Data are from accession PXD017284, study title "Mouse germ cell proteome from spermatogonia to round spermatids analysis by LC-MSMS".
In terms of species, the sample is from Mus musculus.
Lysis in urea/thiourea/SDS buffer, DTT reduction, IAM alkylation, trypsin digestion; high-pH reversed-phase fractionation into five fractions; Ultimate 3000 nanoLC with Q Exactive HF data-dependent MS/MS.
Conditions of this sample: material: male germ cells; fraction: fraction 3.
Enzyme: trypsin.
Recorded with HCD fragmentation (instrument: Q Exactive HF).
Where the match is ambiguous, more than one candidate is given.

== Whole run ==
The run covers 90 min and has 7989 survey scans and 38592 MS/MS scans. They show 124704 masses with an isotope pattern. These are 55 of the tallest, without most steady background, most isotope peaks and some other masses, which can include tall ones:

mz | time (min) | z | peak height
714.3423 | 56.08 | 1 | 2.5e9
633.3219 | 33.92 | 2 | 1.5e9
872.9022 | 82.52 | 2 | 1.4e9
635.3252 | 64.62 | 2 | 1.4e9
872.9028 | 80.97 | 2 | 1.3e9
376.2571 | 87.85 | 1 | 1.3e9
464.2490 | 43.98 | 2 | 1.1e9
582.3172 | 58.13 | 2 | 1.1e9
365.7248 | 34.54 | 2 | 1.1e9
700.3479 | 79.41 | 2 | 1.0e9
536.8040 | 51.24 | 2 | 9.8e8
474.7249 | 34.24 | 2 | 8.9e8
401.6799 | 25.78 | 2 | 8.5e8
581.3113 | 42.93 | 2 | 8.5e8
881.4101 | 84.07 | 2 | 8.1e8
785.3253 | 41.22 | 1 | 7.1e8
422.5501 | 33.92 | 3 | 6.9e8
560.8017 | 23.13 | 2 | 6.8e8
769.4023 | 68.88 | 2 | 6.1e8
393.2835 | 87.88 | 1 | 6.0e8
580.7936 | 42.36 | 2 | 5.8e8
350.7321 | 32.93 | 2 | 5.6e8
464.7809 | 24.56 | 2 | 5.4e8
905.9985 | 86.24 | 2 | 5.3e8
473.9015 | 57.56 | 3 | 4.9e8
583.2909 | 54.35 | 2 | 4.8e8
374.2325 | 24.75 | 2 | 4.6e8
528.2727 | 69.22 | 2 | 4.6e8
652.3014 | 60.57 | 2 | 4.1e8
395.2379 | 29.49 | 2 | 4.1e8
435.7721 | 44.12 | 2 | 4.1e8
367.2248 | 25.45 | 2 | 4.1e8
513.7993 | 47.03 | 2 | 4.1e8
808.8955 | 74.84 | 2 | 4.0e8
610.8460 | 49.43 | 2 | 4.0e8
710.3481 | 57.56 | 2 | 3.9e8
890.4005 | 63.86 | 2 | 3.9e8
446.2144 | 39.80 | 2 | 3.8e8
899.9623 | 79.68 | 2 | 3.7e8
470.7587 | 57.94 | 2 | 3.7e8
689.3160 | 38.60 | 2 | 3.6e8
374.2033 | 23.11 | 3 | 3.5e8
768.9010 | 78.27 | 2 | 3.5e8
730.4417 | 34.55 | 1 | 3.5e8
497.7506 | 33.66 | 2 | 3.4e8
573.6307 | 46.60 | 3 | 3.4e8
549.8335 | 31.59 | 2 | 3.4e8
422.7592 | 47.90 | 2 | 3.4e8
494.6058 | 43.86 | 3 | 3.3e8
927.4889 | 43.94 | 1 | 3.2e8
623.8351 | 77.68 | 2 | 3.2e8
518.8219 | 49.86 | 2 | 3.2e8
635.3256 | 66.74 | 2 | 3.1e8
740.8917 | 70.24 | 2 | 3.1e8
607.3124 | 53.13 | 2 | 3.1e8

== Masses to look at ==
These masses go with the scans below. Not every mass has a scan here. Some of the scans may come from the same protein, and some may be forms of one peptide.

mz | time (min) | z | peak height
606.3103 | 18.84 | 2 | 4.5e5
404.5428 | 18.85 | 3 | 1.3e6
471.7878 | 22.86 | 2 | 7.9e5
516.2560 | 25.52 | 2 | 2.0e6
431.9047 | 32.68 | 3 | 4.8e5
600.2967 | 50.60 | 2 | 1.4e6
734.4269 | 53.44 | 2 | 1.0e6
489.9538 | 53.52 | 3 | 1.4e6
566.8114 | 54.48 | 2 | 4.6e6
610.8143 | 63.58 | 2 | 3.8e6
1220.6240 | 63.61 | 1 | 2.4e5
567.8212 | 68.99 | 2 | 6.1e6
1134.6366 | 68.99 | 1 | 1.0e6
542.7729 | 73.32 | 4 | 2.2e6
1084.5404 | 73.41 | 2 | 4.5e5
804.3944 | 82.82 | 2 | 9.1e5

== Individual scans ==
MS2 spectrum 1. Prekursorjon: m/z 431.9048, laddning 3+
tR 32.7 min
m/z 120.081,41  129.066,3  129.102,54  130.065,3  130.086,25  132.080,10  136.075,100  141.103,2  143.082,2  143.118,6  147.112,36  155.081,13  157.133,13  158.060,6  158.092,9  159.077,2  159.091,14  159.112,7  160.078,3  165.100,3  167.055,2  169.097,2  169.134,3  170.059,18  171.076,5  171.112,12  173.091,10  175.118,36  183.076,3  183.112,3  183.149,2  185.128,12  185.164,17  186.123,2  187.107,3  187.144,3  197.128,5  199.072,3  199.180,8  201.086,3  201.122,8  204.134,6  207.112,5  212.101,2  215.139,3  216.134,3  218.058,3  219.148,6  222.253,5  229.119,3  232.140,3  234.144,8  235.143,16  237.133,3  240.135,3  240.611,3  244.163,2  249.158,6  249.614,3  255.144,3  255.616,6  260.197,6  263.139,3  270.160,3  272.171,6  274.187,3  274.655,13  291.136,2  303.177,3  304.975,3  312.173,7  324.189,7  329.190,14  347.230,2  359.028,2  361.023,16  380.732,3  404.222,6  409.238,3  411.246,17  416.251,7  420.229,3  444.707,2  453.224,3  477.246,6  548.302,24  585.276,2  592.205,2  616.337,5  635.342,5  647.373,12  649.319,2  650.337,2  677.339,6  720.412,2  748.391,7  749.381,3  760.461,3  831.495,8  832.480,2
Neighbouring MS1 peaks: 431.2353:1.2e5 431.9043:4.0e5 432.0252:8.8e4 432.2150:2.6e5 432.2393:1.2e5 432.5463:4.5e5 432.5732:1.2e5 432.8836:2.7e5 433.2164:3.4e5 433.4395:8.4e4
Rank 1: EAYVALVHHVR
Match confidence: 99%
From: Mitochondrial tRNA methylthiotransferase CDK5RAP1 (Cdk5rap1, Q8BTW8)
Labelled peaks:
- 175.118: y(1) +R
- 274.187: y(2) +V
- 411.246: y(3) +H
- 548.302: y(4) +H
- 274.655: y(4) 2+
- 647.373: y(5) +V
- 324.189: y(5) 2+
- 760.461: y(6) +L
- 380.732: y(6) 2+
- 831.495: y(7) +A
- 416.251: y(7) 2+
- 201.086: b(2) +EA
- 158.092: y(1)-NH3
- 183.076: b(2)-H2O
- 173.091: a(2)
- 136.075: imm(Y)

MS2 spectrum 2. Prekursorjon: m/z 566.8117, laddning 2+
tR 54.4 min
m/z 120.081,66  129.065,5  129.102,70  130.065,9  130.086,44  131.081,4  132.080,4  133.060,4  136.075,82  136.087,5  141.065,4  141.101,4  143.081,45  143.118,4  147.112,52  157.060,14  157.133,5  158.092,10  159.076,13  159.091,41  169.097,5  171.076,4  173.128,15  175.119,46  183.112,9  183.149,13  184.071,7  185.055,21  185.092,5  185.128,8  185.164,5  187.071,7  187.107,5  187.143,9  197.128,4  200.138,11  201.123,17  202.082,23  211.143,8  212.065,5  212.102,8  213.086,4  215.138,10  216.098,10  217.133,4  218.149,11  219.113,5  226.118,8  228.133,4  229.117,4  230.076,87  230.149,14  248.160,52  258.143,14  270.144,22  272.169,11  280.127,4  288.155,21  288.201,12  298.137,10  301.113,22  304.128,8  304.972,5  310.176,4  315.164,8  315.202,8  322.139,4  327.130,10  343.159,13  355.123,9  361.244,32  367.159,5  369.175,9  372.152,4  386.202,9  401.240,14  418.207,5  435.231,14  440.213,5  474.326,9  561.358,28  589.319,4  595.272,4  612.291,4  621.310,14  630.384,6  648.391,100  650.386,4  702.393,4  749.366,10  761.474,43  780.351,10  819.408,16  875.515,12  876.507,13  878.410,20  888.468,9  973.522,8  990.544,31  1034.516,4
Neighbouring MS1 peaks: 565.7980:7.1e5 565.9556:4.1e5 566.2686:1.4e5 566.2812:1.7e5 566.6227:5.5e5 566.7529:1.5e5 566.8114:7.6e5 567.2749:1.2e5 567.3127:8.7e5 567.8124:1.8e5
Rank 1: AANN(+0.98)ISSLLTK
Match confidence: 55%
Close rivals: AAN(+0.98)NISSLLTK (45%)
Positional isomers that this scan does not fully resolve.
From: tRNA (guanine(6)-N(2))-methyltransferase THUMP3 (Thumpd3, P97770)
Labelled peaks (first sequence):
- 147.112: y(1) +K
- 248.160: y(2) +T
- 361.244: y(3) +L
- 474.326: y(4) +L
- 561.358: y(5) +S
- 648.391: y(6) +S
- 761.474: y(7) +I
- 876.507: y(8) +N(+0.98)
- 990.544: y(9) +N
- 143.081: b(2) +AA
- 372.152: b(4) +NN(+0.98)
- 129.102: y(1)-H2O
- 130.086: y(1)-NH3
- 230.149: y(2)-H2O
- 630.384: y(6)-H2O
- 973.522: y(9)-NH3
- 355.123: b(4)-NH3
- 270.144: int. ISS-H2O
- 288.155: int. ISS
- 301.113: int. ANN(+0.98)
- 343.159: int. NN(+0.98)I
- 401.240: int. ISSL

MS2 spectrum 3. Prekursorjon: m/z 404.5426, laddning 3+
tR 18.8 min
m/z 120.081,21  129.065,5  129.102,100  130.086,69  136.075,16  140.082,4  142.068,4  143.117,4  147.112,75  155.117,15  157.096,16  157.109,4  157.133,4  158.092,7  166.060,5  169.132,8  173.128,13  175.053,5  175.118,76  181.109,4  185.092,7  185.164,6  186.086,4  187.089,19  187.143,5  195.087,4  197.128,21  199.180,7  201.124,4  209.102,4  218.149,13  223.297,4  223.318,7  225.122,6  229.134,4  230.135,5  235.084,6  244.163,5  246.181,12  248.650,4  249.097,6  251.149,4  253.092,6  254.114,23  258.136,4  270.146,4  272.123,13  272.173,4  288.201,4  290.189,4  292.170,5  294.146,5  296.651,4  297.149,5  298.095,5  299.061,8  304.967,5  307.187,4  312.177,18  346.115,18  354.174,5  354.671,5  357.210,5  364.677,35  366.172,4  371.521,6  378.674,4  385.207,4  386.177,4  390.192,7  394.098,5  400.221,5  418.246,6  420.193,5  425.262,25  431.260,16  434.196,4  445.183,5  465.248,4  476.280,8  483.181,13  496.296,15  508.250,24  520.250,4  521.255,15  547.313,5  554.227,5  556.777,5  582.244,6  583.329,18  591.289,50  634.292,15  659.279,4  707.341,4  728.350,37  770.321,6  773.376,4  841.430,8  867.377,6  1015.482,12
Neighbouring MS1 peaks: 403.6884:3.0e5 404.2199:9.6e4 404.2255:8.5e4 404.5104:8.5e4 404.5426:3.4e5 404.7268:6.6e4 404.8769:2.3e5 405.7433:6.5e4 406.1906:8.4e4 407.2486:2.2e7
Rank 1: VPSSIHC(+57.02)GQVK
Match confidence: 99%
From: DNA polymerase epsilon catalytic subunit A (Pole, Q9WVF7)
Labelled peaks:
- 147.112: y(1) +K
- 246.181: y(2) +V
- 431.260: y(4) +GQ
- 591.289: y(5) +C(+57.02)
- 728.350: y(6) +H
- 364.677: y(6) 2+
- 841.430: y(7) +I
- 508.250: y(9) 2+ +SS
- 556.777: y(10) 2+ +P
- 371.521: y(10) 3+
- 197.128: b(2) +VP
- 129.102: y(1)-H2O
- 130.086: y(1)-NH3
- 357.210: y(3)-NH3
- 169.132: a(2)
- 254.114: int. PSS-H2O
- 272.123: int. PSS
- 346.115: int. C(+57.02)GQ
- 385.207: int. PSSI
- 445.183: int. C(+57.02)GQV

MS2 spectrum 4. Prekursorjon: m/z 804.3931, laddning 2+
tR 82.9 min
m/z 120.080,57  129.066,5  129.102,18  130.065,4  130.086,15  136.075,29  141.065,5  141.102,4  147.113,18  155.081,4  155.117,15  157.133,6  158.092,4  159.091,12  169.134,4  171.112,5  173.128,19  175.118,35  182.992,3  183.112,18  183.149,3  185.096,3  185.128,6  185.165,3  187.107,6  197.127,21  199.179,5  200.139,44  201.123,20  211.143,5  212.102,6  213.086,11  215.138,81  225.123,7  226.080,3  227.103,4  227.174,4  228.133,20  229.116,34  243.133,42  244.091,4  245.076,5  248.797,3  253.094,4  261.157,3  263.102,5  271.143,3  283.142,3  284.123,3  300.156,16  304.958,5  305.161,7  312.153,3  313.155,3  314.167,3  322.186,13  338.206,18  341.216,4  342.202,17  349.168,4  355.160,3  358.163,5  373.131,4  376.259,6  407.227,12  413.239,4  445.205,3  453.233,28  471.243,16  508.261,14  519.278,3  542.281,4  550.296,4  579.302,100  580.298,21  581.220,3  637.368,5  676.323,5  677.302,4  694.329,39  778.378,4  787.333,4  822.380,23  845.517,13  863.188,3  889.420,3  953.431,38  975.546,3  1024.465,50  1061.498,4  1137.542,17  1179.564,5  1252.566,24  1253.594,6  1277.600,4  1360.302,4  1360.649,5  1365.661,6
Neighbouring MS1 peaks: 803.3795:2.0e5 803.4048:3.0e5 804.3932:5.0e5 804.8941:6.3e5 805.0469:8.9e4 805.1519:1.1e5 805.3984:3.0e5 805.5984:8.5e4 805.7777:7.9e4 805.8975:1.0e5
Rank 1: ELLDLAMQN(+0.98)AWFR
Match confidence: 99%
From: ATP-dependent RNA helicase DDX42 (Ddx42, Q810A7)
Labelled peaks:
- 175.118: y(1) +R
- 322.186: y(2) +F
- 508.261: y(3) +W
- 579.302: y(4) +A
- 694.329: y(5) +N(+0.98)
- 822.380: y(6) +Q
- 953.431: y(7) +M
- 1024.465: y(8) +A
- 1137.542: y(9) +L
- 1252.566: y(10) +D
- 1365.661: y(11) +L
- 243.133: b(2) +EL
- 471.243: b(4) +LD
- 158.092: y(1)-NH3
- 305.161: y(2)-NH3
- 677.302: y(5)-NH3
- 225.123: b(2)-H2O
- 338.206: b(3)-H2O
- 453.233: b(4)-H2O
- 215.138: a(2)
- 157.133: int. LA-CO
- 185.128: int. LA
- 199.179: int. LL-CO
- 201.123: int. LD-CO
- 227.174: int. LL
- 229.116: int. LD
- 244.091: int. QN(+0.98)
- 300.156: int. DLA
- 342.202: int. LLD
- 413.239: int. LDLA
- 120.080: imm(F)
- 159.091: imm(W)

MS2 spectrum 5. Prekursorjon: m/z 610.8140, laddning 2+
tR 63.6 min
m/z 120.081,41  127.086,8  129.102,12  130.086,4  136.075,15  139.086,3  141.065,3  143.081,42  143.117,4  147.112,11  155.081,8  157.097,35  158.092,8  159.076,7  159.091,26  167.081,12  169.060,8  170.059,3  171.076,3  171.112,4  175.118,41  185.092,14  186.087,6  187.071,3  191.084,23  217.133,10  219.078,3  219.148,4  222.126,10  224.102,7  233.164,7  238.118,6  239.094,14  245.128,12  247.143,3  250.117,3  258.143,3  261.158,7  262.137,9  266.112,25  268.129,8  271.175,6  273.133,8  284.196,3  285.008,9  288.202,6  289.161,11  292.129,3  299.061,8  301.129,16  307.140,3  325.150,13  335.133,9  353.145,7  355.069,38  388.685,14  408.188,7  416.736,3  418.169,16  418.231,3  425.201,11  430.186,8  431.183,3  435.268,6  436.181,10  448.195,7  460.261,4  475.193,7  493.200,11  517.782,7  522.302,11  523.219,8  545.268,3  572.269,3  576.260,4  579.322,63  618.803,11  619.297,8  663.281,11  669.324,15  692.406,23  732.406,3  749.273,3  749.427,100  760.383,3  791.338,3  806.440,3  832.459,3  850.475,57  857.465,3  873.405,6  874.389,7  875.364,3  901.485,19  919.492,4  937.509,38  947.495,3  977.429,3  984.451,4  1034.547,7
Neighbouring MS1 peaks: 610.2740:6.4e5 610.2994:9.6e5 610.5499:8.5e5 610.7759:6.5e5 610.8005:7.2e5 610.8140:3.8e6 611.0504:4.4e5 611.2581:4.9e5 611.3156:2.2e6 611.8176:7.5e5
Rank 1: EGPSTGLGSFLR
Match confidence: 99%
From: DNA polymerase epsilon catalytic subunit A (Pole, Q9WVF7)
Labelled peaks:
- 175.118: y(1) +R
- 288.202: y(2) +L
- 435.268: y(3) +F
- 522.302: y(4) +S
- 579.322: y(5) +G
- 692.406: y(6) +L
- 749.427: y(7) +G
- 850.475: y(8) +T
- 937.509: y(9) +S
- 517.782: y(10) 2+ +P
- 187.071: b(2) +EG
- 158.092: y(1)-NH3
- 271.175: y(2)-NH3
- 732.406: y(7)-NH3
- 832.459: y(8)-H2O
- 416.736: y(8)-H2O 2+
- 919.492: y(9)-H2O
- 169.060: b(2)-H2O
- 266.112: b(3)-H2O
- 353.145: b(4)-H2O
- 159.076: a(2)
- 127.086: int. GP-CO
- 143.117: int. GL-CO
- 155.081: int. GP
- 157.097: int. PS-CO
- 167.081: int. PS-H2O
- 171.112: int. GL
- 185.092: int. PS
- 233.164: int. FL-CO
- 258.143: int. LGS
- 261.158: int. FL
- 292.129: int. GSF
- 120.081: imm(F)

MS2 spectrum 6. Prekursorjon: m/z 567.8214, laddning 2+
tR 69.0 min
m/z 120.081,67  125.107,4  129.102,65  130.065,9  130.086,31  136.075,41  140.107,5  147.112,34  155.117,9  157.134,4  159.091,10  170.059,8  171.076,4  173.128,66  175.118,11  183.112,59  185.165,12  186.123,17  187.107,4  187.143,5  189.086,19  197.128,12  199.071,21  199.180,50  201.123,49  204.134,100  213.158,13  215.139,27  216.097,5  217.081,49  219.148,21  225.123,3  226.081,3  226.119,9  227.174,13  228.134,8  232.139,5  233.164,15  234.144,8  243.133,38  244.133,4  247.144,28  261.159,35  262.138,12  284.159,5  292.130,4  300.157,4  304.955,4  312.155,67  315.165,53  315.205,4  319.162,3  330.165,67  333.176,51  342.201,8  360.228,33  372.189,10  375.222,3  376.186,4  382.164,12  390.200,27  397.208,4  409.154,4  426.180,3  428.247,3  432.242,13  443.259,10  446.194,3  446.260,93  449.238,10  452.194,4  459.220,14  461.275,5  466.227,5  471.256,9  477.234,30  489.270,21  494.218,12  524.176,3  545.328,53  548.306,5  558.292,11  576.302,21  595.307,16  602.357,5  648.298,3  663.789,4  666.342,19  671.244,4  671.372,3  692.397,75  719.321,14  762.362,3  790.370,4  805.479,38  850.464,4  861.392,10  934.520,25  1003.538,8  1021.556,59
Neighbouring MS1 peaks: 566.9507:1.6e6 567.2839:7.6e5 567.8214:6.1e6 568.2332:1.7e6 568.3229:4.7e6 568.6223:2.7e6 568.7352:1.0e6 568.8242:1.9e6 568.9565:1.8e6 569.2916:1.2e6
Rank 1: ISELFVLEGK
Match confidence: 99%
From: DNA polymerase epsilon catalytic subunit A (Pole, Q9WVF7)
Labelled peaks:
- 147.112: y(1) +K
- 204.134: y(2) +G
- 333.176: y(3) +E
- 446.260: y(4) +L
- 545.328: y(5) +V
- 692.397: y(6) +F
- 805.479: y(7) +L
- 934.520: y(8) +E
- 1021.556: y(9) +S
- 201.123: b(2) +IS
- 330.165: b(3) +E
- 129.102: y(1)-H2O
- 130.086: y(1)-NH3
- 186.123: y(2)-H2O
- 187.107: y(2)-NH3
- 315.165: y(3)-H2O
- 428.247: y(4)-H2O
- 1003.538: y(9)-H2O
- 183.112: b(2)-H2O
- 312.155: b(3)-H2O
- 671.372: b(6)-H2O
- 173.128: a(2)
- 185.165: int. VL-CO
- 189.086: int. SE-CO
- 199.071: int. SE-H2O
- 213.158: int. VL
- 215.139: int. EL-CO
- 217.081: int. SE
- 219.148: int. FV-CO
- 225.123: int. EL-H2O
- 233.164: int. LF-CO
- 243.133: int. EL
- 247.144: int. FV
- 261.159: int. LF
- 300.157: int. LEG
- 342.201: int. VLE
- 360.228: int. LFV
- 372.189: int. ELF-H2O
- 390.200: int. ELF
- 477.234: int. SELF
- 489.270: int. ELFV
- 120.081: imm(F)

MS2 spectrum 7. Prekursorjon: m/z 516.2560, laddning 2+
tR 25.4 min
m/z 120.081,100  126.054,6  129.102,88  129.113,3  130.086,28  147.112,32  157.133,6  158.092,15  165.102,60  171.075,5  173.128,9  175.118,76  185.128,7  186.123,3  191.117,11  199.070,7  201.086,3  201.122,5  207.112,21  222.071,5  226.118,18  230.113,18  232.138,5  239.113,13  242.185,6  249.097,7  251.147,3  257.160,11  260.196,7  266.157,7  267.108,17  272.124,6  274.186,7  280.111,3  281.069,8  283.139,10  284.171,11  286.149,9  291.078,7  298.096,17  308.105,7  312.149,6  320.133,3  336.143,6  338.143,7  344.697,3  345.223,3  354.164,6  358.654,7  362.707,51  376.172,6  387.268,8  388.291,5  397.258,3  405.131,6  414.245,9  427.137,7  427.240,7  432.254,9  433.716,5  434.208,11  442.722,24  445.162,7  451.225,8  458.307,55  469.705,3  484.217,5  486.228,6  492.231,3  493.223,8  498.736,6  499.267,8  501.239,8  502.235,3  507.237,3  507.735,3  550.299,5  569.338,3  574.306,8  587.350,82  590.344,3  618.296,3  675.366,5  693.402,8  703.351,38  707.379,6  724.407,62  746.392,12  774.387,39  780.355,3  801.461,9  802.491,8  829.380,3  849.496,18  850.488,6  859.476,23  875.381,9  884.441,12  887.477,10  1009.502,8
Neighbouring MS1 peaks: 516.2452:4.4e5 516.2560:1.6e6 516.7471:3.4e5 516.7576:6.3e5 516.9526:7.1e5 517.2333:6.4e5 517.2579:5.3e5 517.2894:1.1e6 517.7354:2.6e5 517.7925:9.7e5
Rank 1: FC(+57.02)HEALVR
Match confidence: 99%
From: Tyrosine-protein phosphatase non-receptor type 23 (Ptpn23, Q6PB44)
Labelled peaks:
- 175.118: y(1) +R
- 274.186: y(2) +V
- 387.268: y(3) +L
- 458.307: y(4) +A
- 587.350: y(5) +E
- 724.407: y(6) +H
- 362.707: y(6) 2+
- 884.441: y(7) +C(+57.02)
- 442.722: y(7) 2+
- 308.105: b(2) +FC(+57.02)
- 445.162: b(3) +H
- 158.092: y(1)-NH3
- 257.160: y(2)-NH3
- 569.338: y(5)-H2O
- 707.379: y(6)-NH3
- 433.716: y(7)-H2O 2+
- 434.208: y(7)-NH3 2+
- 280.111: a(2)
- 320.133: int. HEA-H2O
- 338.143: int. HEA
- 427.137: int. C(+57.02)HE
- 451.225: int. HEAL
- 120.081: imm(F)
- 129.113: imm(R)

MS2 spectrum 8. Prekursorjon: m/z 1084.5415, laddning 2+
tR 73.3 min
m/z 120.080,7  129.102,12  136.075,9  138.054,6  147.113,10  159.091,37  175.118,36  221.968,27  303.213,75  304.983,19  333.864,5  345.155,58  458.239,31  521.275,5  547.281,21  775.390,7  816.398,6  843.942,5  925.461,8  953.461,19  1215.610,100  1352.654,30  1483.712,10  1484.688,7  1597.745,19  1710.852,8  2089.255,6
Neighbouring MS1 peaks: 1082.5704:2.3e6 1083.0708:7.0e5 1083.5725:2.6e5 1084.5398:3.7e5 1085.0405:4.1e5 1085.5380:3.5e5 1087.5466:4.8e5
Rank 1: TGWLINMHPTEILDEDKR
Match confidence: 99%
From: DNA polymerase epsilon catalytic subunit A (Pole, Q9WVF7)
Labelled peaks:
- 175.118: y(1) +R
- 303.213: y(2) +K
- 547.281: y(4) +ED
- 775.390: y(6) +LD
- 1215.610: y(10)
- 1352.654: y(11) +H
- 1483.712: y(12) +M
- 1597.745: y(13) +N
- 1710.852: y(14) +I
- 345.155: b(3) +TGW
- 458.239: b(4) +L
- 816.398: b(7) +INM
- 953.461: b(8) +H
- 925.461: a(8)
- 159.091: imm(W)

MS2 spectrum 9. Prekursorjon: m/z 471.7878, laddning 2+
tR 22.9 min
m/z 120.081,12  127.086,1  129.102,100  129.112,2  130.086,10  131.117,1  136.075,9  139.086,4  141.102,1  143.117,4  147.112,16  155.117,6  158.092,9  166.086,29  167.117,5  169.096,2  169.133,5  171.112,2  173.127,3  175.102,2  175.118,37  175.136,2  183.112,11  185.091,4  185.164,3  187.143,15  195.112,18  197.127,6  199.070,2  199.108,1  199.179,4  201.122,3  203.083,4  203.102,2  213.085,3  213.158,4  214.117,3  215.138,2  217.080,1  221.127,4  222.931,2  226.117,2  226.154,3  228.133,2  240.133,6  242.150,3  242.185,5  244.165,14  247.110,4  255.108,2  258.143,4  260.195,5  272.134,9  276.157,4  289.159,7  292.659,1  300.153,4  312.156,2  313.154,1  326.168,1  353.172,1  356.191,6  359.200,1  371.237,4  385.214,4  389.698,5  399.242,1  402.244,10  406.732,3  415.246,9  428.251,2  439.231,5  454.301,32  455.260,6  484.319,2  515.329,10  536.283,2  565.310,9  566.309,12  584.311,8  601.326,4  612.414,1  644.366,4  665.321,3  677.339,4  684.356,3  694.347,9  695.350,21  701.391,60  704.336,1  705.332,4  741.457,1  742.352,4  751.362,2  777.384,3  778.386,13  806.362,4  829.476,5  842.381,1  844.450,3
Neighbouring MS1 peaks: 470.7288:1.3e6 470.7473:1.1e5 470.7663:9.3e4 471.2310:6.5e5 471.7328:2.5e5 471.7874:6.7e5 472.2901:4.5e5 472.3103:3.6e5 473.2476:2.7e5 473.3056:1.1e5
Rank 1: LKGEILNR
Match confidence: 99%
From: Mitochondrial tRNA methylthiotransferase CDK5RAP1 (Cdk5rap1, Q8BTW8)
Labelled peaks:
- 175.118: y(1) +R
- 289.159: y(2) +N
- 402.244: y(3) +L
- 515.329: y(4) +I
- 644.366: y(5) +E
- 701.391: y(6) +G
- 829.476: y(7) +K
- 415.246: y(7) 2+
- 242.185: b(2) +LK
- 428.251: b(4) +GE
- 158.092: y(1)-NH3
- 272.134: y(2)-NH3
- 385.214: y(3)-NH3
- 684.356: y(6)-NH3
- 406.732: y(7)-NH3 2+
- 300.153: int. GEI
- 129.112: imm(R)

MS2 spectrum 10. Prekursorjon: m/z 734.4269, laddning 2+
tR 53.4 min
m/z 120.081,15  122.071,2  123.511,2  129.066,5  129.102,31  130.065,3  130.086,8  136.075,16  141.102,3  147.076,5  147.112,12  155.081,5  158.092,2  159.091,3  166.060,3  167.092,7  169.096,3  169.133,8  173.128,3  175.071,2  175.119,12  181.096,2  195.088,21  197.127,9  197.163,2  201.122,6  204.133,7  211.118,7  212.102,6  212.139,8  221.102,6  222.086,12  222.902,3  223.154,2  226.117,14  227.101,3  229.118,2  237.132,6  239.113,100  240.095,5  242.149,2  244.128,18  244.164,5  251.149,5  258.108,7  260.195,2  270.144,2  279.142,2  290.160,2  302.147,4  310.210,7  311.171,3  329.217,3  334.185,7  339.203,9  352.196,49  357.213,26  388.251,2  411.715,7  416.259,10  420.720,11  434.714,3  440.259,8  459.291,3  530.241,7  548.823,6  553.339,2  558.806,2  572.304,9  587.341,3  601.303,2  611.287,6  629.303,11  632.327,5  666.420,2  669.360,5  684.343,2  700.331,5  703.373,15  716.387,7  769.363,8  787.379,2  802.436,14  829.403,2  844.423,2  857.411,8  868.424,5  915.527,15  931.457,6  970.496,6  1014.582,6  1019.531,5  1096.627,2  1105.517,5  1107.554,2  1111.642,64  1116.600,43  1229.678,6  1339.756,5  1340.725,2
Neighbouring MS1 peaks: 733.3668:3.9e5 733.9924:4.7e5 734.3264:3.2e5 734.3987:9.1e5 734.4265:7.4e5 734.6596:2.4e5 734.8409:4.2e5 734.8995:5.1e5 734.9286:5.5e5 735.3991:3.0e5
Rank 1: KDIPVLVATDVAAR
Match confidence: 99%
From: ATP-dependent RNA helicase DDX42 (Ddx42, Q810A7)
Labelled peaks:
- 175.119: y(1) +R
- 416.259: y(4) +VAA
- 632.327: y(6) +TD
- 703.373: y(7) +A
- 352.196: y(7) 2+
- 802.436: y(8) +V
- 915.527: y(9) +L
- 1014.582: y(10) +V
- 1111.642: y(11) +P
- 1339.756: y(13) +DI
- 244.128: b(2) +KD
- 357.213: b(3) +I
- 553.339: b(5) +PV
- 666.420: b(6) +L
- 158.092: y(1)-NH3
- 226.117: b(2)-H2O
- 227.101: b(2)-NH3
- 339.203: b(3)-H2O
- 329.217: a(3)
- 242.149: int. VAA
- 310.210: int. IPV

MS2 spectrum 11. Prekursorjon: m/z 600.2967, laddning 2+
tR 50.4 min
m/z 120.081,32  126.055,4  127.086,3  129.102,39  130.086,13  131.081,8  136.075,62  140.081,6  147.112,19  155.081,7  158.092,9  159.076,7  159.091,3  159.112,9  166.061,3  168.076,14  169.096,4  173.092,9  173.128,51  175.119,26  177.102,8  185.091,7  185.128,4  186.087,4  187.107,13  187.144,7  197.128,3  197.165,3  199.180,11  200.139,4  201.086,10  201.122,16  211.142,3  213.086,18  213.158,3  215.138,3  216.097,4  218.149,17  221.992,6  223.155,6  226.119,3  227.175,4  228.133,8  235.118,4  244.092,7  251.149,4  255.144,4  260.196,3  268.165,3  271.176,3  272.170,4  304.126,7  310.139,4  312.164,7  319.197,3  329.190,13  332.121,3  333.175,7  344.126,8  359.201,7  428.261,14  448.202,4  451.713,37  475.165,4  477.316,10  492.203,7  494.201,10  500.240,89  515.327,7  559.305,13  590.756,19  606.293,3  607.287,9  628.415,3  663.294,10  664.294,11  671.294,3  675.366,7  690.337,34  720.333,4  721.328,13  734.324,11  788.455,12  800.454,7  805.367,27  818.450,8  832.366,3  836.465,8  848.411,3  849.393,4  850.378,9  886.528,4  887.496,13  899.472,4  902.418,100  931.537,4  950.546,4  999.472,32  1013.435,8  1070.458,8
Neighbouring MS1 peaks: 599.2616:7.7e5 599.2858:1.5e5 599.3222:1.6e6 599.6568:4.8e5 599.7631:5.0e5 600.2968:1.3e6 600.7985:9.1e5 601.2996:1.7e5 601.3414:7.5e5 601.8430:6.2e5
Rank 1: SLPPDMMVGPR
Match confidence: 99%
From: Tyrosine-protein phosphatase non-receptor type 23 (Ptpn23, Q6PB44)
Labelled peaks:
- 175.119: y(1) +R
- 272.170: y(2) +P
- 329.190: y(3) +G
- 428.261: y(4) +V
- 559.305: y(5) +M
- 690.337: y(6) +M
- 805.367: y(7) +D
- 902.418: y(8) +P
- 451.713: y(8) 2+
- 999.472: y(9) +P
- 500.240: y(9) 2+
- 201.122: b(2) +SL
- 158.092: y(1)-NH3
- 255.144: y(2)-NH3
- 312.164: y(3)-NH3
- 173.128: a(2)
- 127.086: int. GP-CO
- 155.081: int. GP
- 185.091: int. PD-CO
- 211.142: int. LP
- 213.086: int. PD
- 310.139: int. PPD
- 344.126: int. PDM
- 475.165: int. PDMM
Another precursor seems to contribute: LIIHPSSSLLASQDDAK (3+), giving y(1) 147.112, y(2) 218.149, b(2) 227.175, y(3) 333.175, y(4) 448.202, b(4) 477.316, y(6) 663.294, y(7) 734.324

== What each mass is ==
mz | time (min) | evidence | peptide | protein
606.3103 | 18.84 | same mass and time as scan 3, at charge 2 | VPSSIHC(+57.02)GQVK | Pole
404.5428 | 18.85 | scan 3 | VPSSIHC(+57.02)GQVK | Pole
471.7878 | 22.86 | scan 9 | LKGEILNR | Cdk5rap1
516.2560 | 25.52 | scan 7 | FC(+57.02)HEALVR | Ptpn23
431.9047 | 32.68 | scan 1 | EAYVALVHHVR | Cdk5rap1
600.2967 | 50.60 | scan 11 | SLPPDMMVGPR | Ptpn23
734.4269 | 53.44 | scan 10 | KDIPVLVATDVAAR | Ddx42
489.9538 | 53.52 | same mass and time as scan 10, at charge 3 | KDIPVLVATDVAAR | Ddx42
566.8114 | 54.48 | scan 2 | AANN(+0.98)ISSLLTK (site uncertain) | Thumpd3
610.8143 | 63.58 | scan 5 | EGPSTGLGSFLR | Pole
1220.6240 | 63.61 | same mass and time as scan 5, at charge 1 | EGPSTGLGSFLR | Pole
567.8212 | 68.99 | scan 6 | ISELFVLEGK | Pole
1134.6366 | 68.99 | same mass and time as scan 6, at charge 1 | ISELFVLEGK | Pole
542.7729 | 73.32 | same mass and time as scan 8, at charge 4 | TGWLINMHPTEILDEDKR | Pole
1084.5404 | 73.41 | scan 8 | TGWLINMHPTEILDEDKR | Pole
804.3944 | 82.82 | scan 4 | ELLDLAMQN(+0.98)AWFR | Ddx42

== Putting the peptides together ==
- Scans 1 and 9: 2 peptides of Mitochondrial tRNA methylthiotransferase CDK5RAP1 (Cdk5rap1, Q8BTW8). These scans cover residues 187-194 and 405-415 of its 588 residues.
- Scans 3, 5, 6 and 8: 4 peptides of DNA polymerase epsilon catalytic subunit A (Pole, Q9WVF7). These scans cover residues 60-77, 1183-1192, 1308-1319 and 1928-1938 of its 2283 residues.
- Scans 4 and 10: 2 peptides of ATP-dependent RNA helicase DDX42 (Ddx42, Q810A7). These scans cover residues 547-560 and 627-639 of its 929 residues.
- Scans 7 and 11: 2 peptides of Tyrosine-protein phosphatase non-receptor type 23 (Ptpn23, Q6PB44). These scans cover residues 750-760 and 1500-1507 of its 1692 residues.